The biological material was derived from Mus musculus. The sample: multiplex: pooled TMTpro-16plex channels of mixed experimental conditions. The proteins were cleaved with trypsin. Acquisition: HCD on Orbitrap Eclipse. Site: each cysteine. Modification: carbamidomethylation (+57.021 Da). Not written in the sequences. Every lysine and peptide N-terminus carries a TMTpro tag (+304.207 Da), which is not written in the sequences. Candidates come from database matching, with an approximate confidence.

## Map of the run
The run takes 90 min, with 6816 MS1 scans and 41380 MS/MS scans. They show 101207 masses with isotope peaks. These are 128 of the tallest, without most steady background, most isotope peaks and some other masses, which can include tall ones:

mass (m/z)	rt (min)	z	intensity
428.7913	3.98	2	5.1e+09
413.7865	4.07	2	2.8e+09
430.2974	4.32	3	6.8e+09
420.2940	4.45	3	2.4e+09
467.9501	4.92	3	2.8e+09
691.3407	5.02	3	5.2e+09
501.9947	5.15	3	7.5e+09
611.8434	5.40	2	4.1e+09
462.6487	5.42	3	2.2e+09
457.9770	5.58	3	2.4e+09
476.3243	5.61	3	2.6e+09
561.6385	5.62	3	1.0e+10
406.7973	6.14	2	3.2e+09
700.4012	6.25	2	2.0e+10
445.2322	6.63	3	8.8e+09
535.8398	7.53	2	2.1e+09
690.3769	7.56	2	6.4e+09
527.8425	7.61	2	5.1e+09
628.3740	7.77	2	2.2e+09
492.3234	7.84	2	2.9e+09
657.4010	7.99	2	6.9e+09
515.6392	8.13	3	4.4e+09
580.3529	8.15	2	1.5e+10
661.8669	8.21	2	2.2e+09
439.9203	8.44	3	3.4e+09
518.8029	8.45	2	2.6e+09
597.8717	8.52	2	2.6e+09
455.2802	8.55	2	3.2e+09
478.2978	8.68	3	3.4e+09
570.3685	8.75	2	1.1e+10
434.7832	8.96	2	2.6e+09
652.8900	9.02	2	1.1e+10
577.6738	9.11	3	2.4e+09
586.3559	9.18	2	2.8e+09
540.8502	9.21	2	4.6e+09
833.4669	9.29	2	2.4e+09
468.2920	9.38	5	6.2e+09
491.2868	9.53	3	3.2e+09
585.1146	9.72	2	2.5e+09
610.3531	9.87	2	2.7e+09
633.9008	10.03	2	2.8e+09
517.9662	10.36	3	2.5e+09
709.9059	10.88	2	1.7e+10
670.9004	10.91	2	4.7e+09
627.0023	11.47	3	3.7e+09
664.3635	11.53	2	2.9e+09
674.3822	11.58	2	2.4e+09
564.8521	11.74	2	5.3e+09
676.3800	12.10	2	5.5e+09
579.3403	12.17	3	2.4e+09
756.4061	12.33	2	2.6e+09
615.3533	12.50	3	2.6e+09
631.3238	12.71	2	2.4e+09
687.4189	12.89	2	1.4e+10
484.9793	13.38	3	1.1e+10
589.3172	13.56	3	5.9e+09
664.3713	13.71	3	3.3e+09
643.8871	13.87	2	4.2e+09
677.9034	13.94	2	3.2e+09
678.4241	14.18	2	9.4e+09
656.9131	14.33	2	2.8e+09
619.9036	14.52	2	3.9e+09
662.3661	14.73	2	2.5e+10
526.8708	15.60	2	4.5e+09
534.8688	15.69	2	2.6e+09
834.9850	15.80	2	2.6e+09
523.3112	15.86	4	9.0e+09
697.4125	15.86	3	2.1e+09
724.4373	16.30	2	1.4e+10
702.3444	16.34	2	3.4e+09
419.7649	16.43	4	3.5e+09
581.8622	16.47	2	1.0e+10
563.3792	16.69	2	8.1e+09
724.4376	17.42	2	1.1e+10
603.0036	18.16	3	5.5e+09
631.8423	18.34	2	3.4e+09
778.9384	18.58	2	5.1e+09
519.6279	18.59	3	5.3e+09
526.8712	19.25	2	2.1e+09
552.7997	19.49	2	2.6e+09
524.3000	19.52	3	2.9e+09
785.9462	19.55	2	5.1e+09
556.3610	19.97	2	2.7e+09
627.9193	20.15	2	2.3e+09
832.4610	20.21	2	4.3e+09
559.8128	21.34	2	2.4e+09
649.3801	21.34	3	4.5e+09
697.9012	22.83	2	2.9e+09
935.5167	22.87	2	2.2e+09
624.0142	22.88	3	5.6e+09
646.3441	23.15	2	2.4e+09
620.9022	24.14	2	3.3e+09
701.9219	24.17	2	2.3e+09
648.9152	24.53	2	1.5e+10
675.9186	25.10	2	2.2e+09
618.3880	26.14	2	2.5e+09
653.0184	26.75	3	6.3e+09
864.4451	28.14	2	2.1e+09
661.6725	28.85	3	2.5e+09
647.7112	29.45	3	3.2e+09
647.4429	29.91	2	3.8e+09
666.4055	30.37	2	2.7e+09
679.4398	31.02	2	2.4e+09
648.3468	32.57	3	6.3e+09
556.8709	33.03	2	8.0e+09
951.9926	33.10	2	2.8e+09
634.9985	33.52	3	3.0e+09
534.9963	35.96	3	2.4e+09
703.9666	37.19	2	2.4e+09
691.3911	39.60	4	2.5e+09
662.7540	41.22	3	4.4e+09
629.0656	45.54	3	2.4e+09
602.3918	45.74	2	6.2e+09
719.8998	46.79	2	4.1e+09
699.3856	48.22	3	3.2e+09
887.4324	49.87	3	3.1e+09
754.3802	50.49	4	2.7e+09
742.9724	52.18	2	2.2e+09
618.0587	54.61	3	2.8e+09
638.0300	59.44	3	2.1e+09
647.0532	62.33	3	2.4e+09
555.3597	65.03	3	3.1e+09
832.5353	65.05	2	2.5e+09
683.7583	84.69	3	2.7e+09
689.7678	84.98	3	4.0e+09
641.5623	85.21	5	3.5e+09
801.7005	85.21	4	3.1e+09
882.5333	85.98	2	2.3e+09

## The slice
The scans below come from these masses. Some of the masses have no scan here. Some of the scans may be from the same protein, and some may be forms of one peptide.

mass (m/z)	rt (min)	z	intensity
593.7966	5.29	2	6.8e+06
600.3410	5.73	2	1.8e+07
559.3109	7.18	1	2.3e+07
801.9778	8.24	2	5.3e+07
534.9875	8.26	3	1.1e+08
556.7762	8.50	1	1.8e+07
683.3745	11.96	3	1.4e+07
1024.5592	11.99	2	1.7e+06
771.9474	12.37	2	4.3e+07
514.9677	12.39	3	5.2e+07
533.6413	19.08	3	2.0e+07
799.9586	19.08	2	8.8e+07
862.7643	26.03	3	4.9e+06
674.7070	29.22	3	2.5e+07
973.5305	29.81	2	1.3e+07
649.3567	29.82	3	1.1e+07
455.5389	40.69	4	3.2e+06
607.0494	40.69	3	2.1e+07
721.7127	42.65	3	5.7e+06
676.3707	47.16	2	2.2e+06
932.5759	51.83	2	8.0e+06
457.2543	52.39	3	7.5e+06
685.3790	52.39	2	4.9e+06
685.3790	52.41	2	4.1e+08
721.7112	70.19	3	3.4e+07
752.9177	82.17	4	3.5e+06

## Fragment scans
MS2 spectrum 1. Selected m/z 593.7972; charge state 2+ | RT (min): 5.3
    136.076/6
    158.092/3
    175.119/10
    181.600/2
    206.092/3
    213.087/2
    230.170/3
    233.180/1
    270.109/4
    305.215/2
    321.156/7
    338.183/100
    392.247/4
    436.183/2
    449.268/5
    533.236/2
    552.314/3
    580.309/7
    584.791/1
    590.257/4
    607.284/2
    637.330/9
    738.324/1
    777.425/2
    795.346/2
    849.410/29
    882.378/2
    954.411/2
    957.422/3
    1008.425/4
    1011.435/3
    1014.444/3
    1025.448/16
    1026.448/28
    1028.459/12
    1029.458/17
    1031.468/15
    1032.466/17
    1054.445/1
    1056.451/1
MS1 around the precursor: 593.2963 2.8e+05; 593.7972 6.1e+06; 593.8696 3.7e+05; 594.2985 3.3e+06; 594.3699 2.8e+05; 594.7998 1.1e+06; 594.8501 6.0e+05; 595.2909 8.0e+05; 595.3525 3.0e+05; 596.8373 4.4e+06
Matches:
  SGMGPDYR - 99%
Protein: Proteasome subunit alpha type-2 (Psma2, P49722)
Explained peaks:
imm(Y) 136.08
y1-NH3 158.09
y1 175.12
int. PD 213.09
int. GPD 270.11
intact tag 305.22
y2-NH3 321.16
y2 338.18
b1 392.25
y3-NH3 436.18
b2 449.27
y4-NH3 533.24
a3 552.31
b3 580.31
parent-H2O^2+ 584.79
y5-NH3 590.26
y5 607.28
b4 637.33
y6 738.32
y7 795.35
b6 849.41

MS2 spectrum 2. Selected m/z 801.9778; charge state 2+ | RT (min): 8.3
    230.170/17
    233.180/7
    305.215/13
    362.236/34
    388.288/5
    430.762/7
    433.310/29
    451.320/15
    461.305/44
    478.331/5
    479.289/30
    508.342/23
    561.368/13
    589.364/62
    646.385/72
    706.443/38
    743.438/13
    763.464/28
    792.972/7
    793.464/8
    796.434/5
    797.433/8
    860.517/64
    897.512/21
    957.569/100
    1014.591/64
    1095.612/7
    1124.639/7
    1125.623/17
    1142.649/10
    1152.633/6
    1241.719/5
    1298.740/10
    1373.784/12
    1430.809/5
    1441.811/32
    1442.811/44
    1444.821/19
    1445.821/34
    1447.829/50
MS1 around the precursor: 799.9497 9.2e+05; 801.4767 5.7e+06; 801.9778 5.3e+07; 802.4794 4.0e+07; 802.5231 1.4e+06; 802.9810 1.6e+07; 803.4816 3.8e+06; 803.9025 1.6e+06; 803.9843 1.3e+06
Matches:
  GVQGPPGPTGK - 99%
Protein: Collagen alpha-1(V) chain (Col5a1, O88207) (or a close relative)
Explained peaks:
intact tag 305.22
b1 362.24
y6^2+ 430.76
a2 433.31
y1 451.32
b2 461.31
y7^2+ 479.29
y2 508.34
a3 561.37
b3 589.36
b4 646.39
y4 706.44
b5 743.44
y5 763.46
parent-H2O^2+ 792.97
parent-NH3^2+ 793.46
y6 860.52
b7 897.51
y7 957.57
y8 1014.59
b9 1095.61
y9-H2O 1124.64
y9-NH3 1125.62
y9 1142.65
b10 1152.63
y10 1241.72

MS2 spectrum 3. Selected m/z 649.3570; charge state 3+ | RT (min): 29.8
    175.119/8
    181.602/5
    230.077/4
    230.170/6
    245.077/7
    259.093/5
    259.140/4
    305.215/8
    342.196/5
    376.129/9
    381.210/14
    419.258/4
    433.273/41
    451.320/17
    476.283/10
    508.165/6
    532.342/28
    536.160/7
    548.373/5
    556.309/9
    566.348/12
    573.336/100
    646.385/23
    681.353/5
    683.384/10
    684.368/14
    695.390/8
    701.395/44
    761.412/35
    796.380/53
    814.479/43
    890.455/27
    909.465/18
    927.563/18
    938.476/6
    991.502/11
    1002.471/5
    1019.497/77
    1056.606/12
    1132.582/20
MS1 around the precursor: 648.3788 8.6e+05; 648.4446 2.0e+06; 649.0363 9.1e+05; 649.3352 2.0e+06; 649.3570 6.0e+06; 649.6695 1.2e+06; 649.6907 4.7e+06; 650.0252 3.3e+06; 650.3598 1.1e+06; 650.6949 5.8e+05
Matches:
  QVNDEELLQPSLTR - 99%
Protein: Syntaxin-17 (Stx17, Q9D0I4)
Explained peaks:
y1 175.12
int. ND 230.08
int. DE 245.08
int. EE 259.09
y2-NH3 259.14
intact tag 305.22
y6-H2O^2+ 342.20
b1 433.27
y4 476.28
b2 532.34
y5-NH3 556.31
y5 573.34
b3 646.39
y6-H2O 683.38
y6-NH3 684.37
y6 701.40
b4 761.41
y7 814.48
b5 890.46
y8 927.56
a6 991.50
b6-NH3 1002.47
b6 1019.50
y9 1056.61
b7 1132.58

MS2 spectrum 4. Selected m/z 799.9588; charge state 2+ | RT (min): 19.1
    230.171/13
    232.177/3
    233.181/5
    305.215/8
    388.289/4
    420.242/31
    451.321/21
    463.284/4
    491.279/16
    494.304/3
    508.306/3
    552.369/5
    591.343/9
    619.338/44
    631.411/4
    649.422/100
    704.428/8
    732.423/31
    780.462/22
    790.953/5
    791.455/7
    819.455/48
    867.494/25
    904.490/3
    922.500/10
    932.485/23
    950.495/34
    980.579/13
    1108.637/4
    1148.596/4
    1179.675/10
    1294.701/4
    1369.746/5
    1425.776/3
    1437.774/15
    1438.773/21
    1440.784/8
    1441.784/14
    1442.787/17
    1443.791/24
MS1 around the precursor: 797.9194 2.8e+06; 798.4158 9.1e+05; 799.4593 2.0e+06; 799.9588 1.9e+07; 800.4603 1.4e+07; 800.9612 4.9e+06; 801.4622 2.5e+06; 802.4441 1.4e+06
Matches:
  DAQLSMPTK - 99%
Protein: Collagen alpha-1(V) chain (Col5a1, O88207)
Explained peaks:
intact tag 305.22
b1 420.24
y1 451.32
a2 463.28
b2 491.28
y2 552.37
a3 591.34
b3 619.34
y3-H2O 631.41
y3 649.42
a4 704.43
b4 732.42
y4 780.46
parent-H2O^2+ 790.95
a5 791.46
b5 819.46
y5 867.49
a6 922.50
b6-H2O 932.49
b6 950.50
y6 980.58
y7 1108.64
b8 1148.60
y8 1179.68

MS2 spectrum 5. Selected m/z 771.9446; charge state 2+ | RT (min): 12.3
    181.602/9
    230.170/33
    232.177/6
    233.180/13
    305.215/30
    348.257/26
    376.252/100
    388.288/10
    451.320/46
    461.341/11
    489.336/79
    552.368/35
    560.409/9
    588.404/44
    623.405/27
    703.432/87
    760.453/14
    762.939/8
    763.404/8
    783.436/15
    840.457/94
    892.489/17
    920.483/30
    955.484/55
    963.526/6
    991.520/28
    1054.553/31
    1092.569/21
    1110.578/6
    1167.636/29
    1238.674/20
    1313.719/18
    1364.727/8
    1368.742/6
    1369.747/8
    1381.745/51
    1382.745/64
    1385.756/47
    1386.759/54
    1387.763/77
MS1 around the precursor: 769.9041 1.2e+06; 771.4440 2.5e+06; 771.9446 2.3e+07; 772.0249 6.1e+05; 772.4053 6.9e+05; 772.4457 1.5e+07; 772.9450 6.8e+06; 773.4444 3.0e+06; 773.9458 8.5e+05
Matches:
  ALVDGCATK - 99%
Protein: Collagen alpha-1(V) chain (Col5a1, O88207)
Explained peaks:
intact tag 305.22
a1 348.26
b1 376.25
y1 451.32
a2 461.34
b2 489.34
y2 552.37
a3 560.41
b3 588.40
y3 623.41
b4 703.43
b5 760.45
parent-H2O^2+ 762.94
y4 783.44
y5 840.46
a6 892.49
b6 920.48
y6 955.48
a7 963.53
b7 991.52
y7 1054.55
b8 1092.57
y8 1167.64

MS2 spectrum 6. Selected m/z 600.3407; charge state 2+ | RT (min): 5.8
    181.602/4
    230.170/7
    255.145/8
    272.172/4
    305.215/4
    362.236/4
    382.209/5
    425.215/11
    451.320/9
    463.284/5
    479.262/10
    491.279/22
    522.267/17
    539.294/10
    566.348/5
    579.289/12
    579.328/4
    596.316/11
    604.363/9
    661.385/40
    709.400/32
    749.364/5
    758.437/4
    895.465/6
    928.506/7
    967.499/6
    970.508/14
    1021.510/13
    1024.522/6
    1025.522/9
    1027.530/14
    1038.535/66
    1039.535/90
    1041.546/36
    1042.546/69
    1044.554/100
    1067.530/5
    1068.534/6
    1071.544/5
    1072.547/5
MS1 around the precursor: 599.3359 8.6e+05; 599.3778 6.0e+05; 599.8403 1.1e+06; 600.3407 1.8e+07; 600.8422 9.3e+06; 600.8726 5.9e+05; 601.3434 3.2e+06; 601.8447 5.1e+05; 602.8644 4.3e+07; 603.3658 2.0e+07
Matches:
  GEIGPP[Oxidation]GPR - 75%
  none of these - 25%
Protein: Collagen alpha-1(V) chain (Col5a1, O88207), if the peptide is right
Explained peaks:
y2-NH3 255.15
y2 272.17
intact tag 305.22
b1 362.24
y4-NH3 425.22
a2 463.28
b2 491.28
y5-NH3 522.27
y5 539.29
y6-NH3 579.29
y6 596.32
b3 604.36
b4 661.39
y7 709.40
b5 758.44
b7 928.51

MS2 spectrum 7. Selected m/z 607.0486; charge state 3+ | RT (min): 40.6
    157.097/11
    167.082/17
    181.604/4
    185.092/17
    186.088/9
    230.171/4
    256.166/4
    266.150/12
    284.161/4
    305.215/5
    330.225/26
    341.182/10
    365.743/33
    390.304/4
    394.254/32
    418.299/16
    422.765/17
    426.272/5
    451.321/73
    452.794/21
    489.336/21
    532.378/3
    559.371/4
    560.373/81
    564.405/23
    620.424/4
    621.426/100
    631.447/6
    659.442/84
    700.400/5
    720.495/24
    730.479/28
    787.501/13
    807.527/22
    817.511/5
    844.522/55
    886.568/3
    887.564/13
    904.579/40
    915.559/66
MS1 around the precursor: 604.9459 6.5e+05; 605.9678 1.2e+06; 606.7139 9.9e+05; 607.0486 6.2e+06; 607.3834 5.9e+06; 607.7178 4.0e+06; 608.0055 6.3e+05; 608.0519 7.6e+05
Matches:
  LAAVAGGAPSVGIK - 99%
Protein: Proteasome subunit alpha type-2 (Psma2, P49722)
Explained peaks:
int. VG 157.10
int. PS-H2O 167.08
int. PS 185.09
int. AGG 186.09
int. PSV-H2O 266.15
int. PSV 284.16
intact tag 305.22
int. PSVG 341.18
a1 390.30
b1 418.30
y1 451.32
y6^2+ 452.79
b2 489.34
a3 532.38
b3 560.37
y2 564.41
y3 621.43
a4 631.45
b4 659.44
y4 720.50
b5 730.48
b6 787.50
y5 807.53
b7 844.52
y6-H2O 886.57
a8 887.56
y6 904.58
b8 915.56

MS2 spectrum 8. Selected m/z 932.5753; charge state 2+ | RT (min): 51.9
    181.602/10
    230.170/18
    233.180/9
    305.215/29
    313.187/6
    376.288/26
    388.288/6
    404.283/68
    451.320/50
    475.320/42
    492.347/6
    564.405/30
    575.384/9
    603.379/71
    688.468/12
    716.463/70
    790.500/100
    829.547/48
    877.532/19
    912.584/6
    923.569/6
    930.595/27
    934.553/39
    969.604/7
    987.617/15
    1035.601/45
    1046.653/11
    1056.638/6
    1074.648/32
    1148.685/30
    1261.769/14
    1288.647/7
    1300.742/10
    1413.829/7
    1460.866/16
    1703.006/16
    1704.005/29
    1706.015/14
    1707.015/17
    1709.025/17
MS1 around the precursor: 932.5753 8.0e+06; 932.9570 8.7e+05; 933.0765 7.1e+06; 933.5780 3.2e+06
Matches: no confident match

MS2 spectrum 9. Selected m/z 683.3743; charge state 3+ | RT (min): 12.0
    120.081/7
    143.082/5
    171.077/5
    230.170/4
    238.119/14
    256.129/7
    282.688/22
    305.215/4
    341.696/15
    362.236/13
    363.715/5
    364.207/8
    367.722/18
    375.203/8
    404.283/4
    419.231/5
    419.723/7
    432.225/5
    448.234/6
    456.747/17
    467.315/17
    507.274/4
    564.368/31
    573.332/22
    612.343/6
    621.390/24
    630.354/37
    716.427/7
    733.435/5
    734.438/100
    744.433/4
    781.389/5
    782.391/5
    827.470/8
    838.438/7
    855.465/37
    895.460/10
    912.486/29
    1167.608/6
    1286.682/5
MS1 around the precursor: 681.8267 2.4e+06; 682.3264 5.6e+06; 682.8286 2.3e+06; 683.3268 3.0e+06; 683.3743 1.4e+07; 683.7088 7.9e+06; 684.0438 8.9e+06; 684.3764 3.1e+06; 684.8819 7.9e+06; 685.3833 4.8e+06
Matches:
  GPNGPQGPTGFP[Oxidation]GP[Oxidation]K - 90%
Protein: Collagen alpha-1(V) chain (Col5a1, O88207)
Explained peaks:
imm(F) 120.08
int. P[Oxidation]G-CO 143.08
int. P[Oxidation]G 171.08
int. GPT-H2O 238.12
int. GPT 256.13
y2^2+ 282.69
intact tag 305.22
b1 362.24
y4^2+ 367.72
y2 564.37
b3 573.33
b4-H2O 612.34
y3 621.39
b4 630.35
y4-H2O 716.43
y4 734.44
a6 827.47
b6-NH3 838.44
b6 855.47
b7-NH3 895.46
b7 912.49
b10 1167.61

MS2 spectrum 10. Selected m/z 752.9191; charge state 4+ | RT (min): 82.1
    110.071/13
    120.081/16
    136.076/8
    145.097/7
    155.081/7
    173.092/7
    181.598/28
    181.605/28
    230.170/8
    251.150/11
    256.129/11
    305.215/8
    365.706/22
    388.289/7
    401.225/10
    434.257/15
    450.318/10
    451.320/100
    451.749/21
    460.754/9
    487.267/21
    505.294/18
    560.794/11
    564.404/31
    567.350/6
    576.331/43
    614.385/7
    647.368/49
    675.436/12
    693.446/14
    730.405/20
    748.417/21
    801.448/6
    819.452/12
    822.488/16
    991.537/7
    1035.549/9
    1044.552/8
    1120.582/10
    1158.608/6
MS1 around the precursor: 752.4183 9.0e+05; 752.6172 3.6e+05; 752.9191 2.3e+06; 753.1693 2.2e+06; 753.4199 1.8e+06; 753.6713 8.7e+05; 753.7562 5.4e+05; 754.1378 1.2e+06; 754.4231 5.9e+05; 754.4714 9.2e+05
Matches:
  EAAATATAEFLQLHLESVEELK - 99%
Protein: Syntaxin-17 (Stx17, Q9D0I4)
Explained peaks:
imm(H) 110.07
imm(F) 120.08
int. AT-CO 145.10
int. AT-H2O 155.08
int. AT 173.09
int. LH 251.15
intact tag 305.22
b1 434.26
y1 451.32
b2 505.29
y2 564.40
b3 576.33
b4 647.37
y3-H2O 675.44
y3 693.45
b5-H2O 730.41
b5 748.42
b6-H2O 801.45
b6 819.45
y4 822.49
b8 991.54
b17-H2O^2+ 1035.55
b17^2+ 1044.55
b9 1120.58
b19^2+ 1158.61

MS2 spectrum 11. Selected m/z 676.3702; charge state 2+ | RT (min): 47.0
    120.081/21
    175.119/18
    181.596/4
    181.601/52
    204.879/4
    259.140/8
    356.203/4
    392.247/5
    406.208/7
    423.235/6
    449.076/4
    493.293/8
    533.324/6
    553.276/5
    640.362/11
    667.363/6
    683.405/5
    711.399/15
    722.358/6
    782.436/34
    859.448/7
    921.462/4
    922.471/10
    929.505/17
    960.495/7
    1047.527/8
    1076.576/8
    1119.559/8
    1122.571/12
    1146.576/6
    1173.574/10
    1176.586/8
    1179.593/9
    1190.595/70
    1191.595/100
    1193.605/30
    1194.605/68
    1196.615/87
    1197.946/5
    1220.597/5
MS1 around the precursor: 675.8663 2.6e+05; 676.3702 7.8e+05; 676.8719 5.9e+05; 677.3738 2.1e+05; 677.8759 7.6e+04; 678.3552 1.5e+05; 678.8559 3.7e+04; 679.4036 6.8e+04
Matches:
  STFAAFFTR - 99%
Protein: Transketolase (Tkt, P40142)
Explained peaks:
imm(F) 120.08
y1 175.12
y2-NH3 259.14
b1 392.25
y3-NH3 406.21
y3 423.24
b2 493.29
y4-NH3 553.28
b3 640.36
parent-H2O^2+ 667.36
a4 683.41
b4 711.40
b5 782.44
y7 859.45
b6 929.51
y8 960.50
b7 1076.58

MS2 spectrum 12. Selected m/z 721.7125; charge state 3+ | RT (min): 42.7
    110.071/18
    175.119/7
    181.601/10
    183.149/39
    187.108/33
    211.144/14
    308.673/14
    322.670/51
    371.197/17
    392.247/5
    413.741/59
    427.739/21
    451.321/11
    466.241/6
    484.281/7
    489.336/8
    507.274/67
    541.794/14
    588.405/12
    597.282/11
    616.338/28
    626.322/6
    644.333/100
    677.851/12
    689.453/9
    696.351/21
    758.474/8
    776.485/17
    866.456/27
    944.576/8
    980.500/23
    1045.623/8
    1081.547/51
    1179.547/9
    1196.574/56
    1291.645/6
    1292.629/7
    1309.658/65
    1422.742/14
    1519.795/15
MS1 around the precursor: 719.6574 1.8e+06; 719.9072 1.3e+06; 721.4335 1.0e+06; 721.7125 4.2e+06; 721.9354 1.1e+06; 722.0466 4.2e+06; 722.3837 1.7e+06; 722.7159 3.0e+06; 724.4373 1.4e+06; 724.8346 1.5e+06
Matches:
  SDHPIIDTNGIVMFGSR - 99%
Protein: Collagen alpha-1(V) chain (Col5a1, O88207)
Explained peaks:
imm(H) 110.07
y1 175.12
int. PI-CO 183.15
int. PI 211.14
b3^2+ 322.67
b4^2+ 371.20
b1 392.25
b5^2+ 427.74
y4 466.24
b6^2+ 484.28
b2 507.27
b7^2+ 541.79
y5 597.28
a3 616.34
b3-H2O 626.32
b3 644.33
b10^2+ 677.85
y6 696.35
y8 866.46
y9 980.50
y10 1081.55
y11-NH3 1179.55
y11 1196.57
y12-H2O 1291.65
y12-NH3 1292.63
y12 1309.66
y13 1422.74
y14 1519.80

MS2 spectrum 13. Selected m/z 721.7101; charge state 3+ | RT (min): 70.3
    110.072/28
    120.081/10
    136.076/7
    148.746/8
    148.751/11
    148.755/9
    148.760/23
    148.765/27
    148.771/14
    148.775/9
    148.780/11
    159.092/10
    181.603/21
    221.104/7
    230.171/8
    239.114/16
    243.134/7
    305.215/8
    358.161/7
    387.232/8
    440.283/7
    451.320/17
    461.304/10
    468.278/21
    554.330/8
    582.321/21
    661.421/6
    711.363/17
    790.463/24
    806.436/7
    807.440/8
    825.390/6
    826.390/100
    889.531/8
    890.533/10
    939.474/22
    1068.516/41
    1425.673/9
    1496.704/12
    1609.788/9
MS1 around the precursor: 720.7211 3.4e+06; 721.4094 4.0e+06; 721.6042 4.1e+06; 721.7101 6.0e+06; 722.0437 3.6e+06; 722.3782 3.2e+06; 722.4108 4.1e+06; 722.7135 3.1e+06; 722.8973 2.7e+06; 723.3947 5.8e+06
Matches:
  YNEDLELEDAIHTAIL - 99%
Protein: Proteasome subunit alpha type-2 (Psma2, P49722)
Explained peaks:
imm(H) 110.07
imm(Y) 136.08
int. HT-H2O 221.10
int. HT 239.11
int. LE 243.13
intact tag 305.22
int. EDL 358.16
a1 440.28
b1 468.28
y5 554.33
b2 582.32
b3 711.36
b4 826.39
b5 939.47
b6 1068.52
b9 1425.67
b10 1496.70
b11 1609.79

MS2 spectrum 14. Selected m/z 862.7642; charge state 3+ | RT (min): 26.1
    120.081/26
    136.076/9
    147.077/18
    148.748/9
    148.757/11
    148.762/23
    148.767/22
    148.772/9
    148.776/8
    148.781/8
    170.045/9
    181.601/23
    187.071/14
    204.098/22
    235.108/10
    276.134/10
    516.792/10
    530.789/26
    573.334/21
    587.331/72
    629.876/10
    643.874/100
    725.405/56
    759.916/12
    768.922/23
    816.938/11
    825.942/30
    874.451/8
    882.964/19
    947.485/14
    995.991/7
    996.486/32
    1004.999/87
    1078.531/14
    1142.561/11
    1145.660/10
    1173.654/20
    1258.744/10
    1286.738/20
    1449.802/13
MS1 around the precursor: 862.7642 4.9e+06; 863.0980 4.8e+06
Matches:
  TSRPENAIIYSNNEDFQVGQ - 99%
Protein: Transketolase (Tkt, P40142)
Explained peaks:
imm(F) 120.08
imm(Y) 136.08
y1 147.08
y2-NH3 187.07
y2 204.10
int. FQ 276.13
b7^2+ 530.79
b8^2+ 587.33
b9^2+ 643.87
b10^2+ 725.41
b11-H2O^2+ 759.92
b11^2+ 768.92
b12-H2O^2+ 816.94
b12^2+ 825.94
b13-NH3^2+ 874.45
b13^2+ 882.96
b14^2+ 947.49
b15-H2O^2+ 995.99
b15-NH3^2+ 996.49
b15^2+ 1005.00
b16^2+ 1078.53
b17^2+ 1142.56
a8 1145.66
b8 1173.65
a9 1258.74
b9 1286.74
b10 1449.80

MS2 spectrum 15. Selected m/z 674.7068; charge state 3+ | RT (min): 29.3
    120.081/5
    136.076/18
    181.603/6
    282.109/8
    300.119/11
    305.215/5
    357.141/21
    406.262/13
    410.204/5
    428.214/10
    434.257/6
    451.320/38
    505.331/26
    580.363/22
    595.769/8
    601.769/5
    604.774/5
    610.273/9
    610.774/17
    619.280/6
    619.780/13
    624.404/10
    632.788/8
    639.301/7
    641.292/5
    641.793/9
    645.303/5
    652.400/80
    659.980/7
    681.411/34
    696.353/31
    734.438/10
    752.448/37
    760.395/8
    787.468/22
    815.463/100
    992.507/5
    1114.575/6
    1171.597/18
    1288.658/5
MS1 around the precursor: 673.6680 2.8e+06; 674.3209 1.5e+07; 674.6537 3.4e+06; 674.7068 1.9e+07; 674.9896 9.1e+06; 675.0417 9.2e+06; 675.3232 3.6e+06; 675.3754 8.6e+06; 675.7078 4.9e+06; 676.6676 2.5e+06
Matches:
  TVFYPSDGVATEK - 99%
Protein: Transketolase (Tkt, P40142)
Explained peaks:
imm(F) 120.08
imm(Y) 136.08
int. PSD-H2O 282.11
int. PSD 300.12
intact tag 305.22
int. PSDG 357.14
b1 406.26
y1 451.32
b2 505.33
y2 580.36
a3 624.40
b3 652.40
y3 681.41
y4-H2O 734.44
y4 752.45
a4 787.47
b4 815.46
b7 1114.58
b8 1171.60

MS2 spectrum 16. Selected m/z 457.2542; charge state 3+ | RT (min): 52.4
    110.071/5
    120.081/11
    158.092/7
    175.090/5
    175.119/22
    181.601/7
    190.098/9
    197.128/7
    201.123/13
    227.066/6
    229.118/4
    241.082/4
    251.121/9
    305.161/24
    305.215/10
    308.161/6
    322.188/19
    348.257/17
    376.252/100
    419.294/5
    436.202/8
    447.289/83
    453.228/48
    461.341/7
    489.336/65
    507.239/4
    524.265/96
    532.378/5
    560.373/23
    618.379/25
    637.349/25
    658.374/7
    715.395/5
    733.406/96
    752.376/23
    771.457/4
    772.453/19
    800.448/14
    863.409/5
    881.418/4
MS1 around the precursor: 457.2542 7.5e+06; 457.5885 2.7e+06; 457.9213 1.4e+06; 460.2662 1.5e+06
Matches:
  ALEDLAMFR - 99%
Protein: Transketolase (Tkt, P40142) (or a close relative)
Explained peaks:
imm(F) 120.08
y1-NH3 158.09
y1 175.12
int. DL-CO 201.12
int. DL 229.12
y2-NH3 305.16
intact tag 305.22
y2 322.19
a1 348.26
b1 376.25
y3-NH3 436.20
y3 453.23
a2 461.34
b2 489.34
y4-NH3 507.24
y4 524.27
b3 618.38
y5 637.35
b4-H2O 715.40
b4 733.41
y6 752.38
y7-H2O 863.41
y7 881.42

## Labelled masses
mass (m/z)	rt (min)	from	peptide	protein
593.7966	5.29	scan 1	SGMGPDYR	Psma2
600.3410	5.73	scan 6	GEIGPP[Oxidation]GPR (uncertain)	Col5a1, if the peptide is right
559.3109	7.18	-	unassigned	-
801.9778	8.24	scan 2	GVQGPPGPTGK	Col5a1 (or a close relative)
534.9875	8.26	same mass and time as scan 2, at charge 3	GVQGPPGPTGK	Col5a1 (or a close relative)
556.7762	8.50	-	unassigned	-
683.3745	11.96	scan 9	GPNGPQGPTGFP[Oxidation]GP[Oxidation]K	Col5a1
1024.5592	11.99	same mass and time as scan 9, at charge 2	GPNGPQGPTGFP[Oxidation]GP[Oxidation]K	Col5a1
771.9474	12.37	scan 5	ALVDGCATK	Col5a1
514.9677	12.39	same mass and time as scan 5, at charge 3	ALVDGCATK	Col5a1
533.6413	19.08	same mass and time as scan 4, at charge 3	DAQLSMPTK	Col5a1
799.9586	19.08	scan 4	DAQLSMPTK	Col5a1
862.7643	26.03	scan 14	TSRPENAIIYSNNEDFQVGQ	Tkt
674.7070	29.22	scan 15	TVFYPSDGVATEK	Tkt
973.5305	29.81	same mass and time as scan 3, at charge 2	QVNDEELLQPSLTR	Stx17
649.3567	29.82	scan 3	QVNDEELLQPSLTR	Stx17
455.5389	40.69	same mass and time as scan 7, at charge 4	LAAVAGGAPSVGIK	Psma2
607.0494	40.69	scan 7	LAAVAGGAPSVGIK	Psma2
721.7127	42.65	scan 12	SDHPIIDTNGIVMFGSR	Col5a1
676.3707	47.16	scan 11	STFAAFFTR	Tkt
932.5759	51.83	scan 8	unassigned	-
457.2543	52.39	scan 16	ALEDLAMFR	Tkt (or a close relative)
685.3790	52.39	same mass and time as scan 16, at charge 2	ALEDLAMFR	Tkt (or a close relative)
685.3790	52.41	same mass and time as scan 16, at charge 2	ALEDLAMFR	Tkt (or a close relative)
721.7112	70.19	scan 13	YNEDLELEDAIHTAIL	Psma2
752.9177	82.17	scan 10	EAAATATAEFLQLHLESVEELK	Stx17

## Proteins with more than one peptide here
- Scans 1, 7 and 13: 3 peptides of Proteasome subunit alpha type-2 (Psma2, P49722). These scans cover residues 26-39, 77-84 and 178-193 of its 234 residues.
- Scans 2, 4, 5, 9 and 12: 5 peptides of Collagen alpha-1(V) chain (Col5a1, O88207). These scans cover residues 80-88, 194-210, 595-605, 949-963 and 1784-1792 of its 1838 residues. 1 of the peptides could also come from a close relative. Scan 6 may belong here too.
- Scans 3 and 10: 2 peptides of Syntaxin-17 (Stx17, Q9D0I4). These scans cover residues 96-117 and 119-132 of its 301 residues.
- Scans 11, 14, 15 and 16: 4 peptides of Transketolase (Tkt, P40142). These scans cover residues 387-395, 430-438, 444-456 and 472-491 of its 623 residues. 1 of the peptides could also come from a close relative.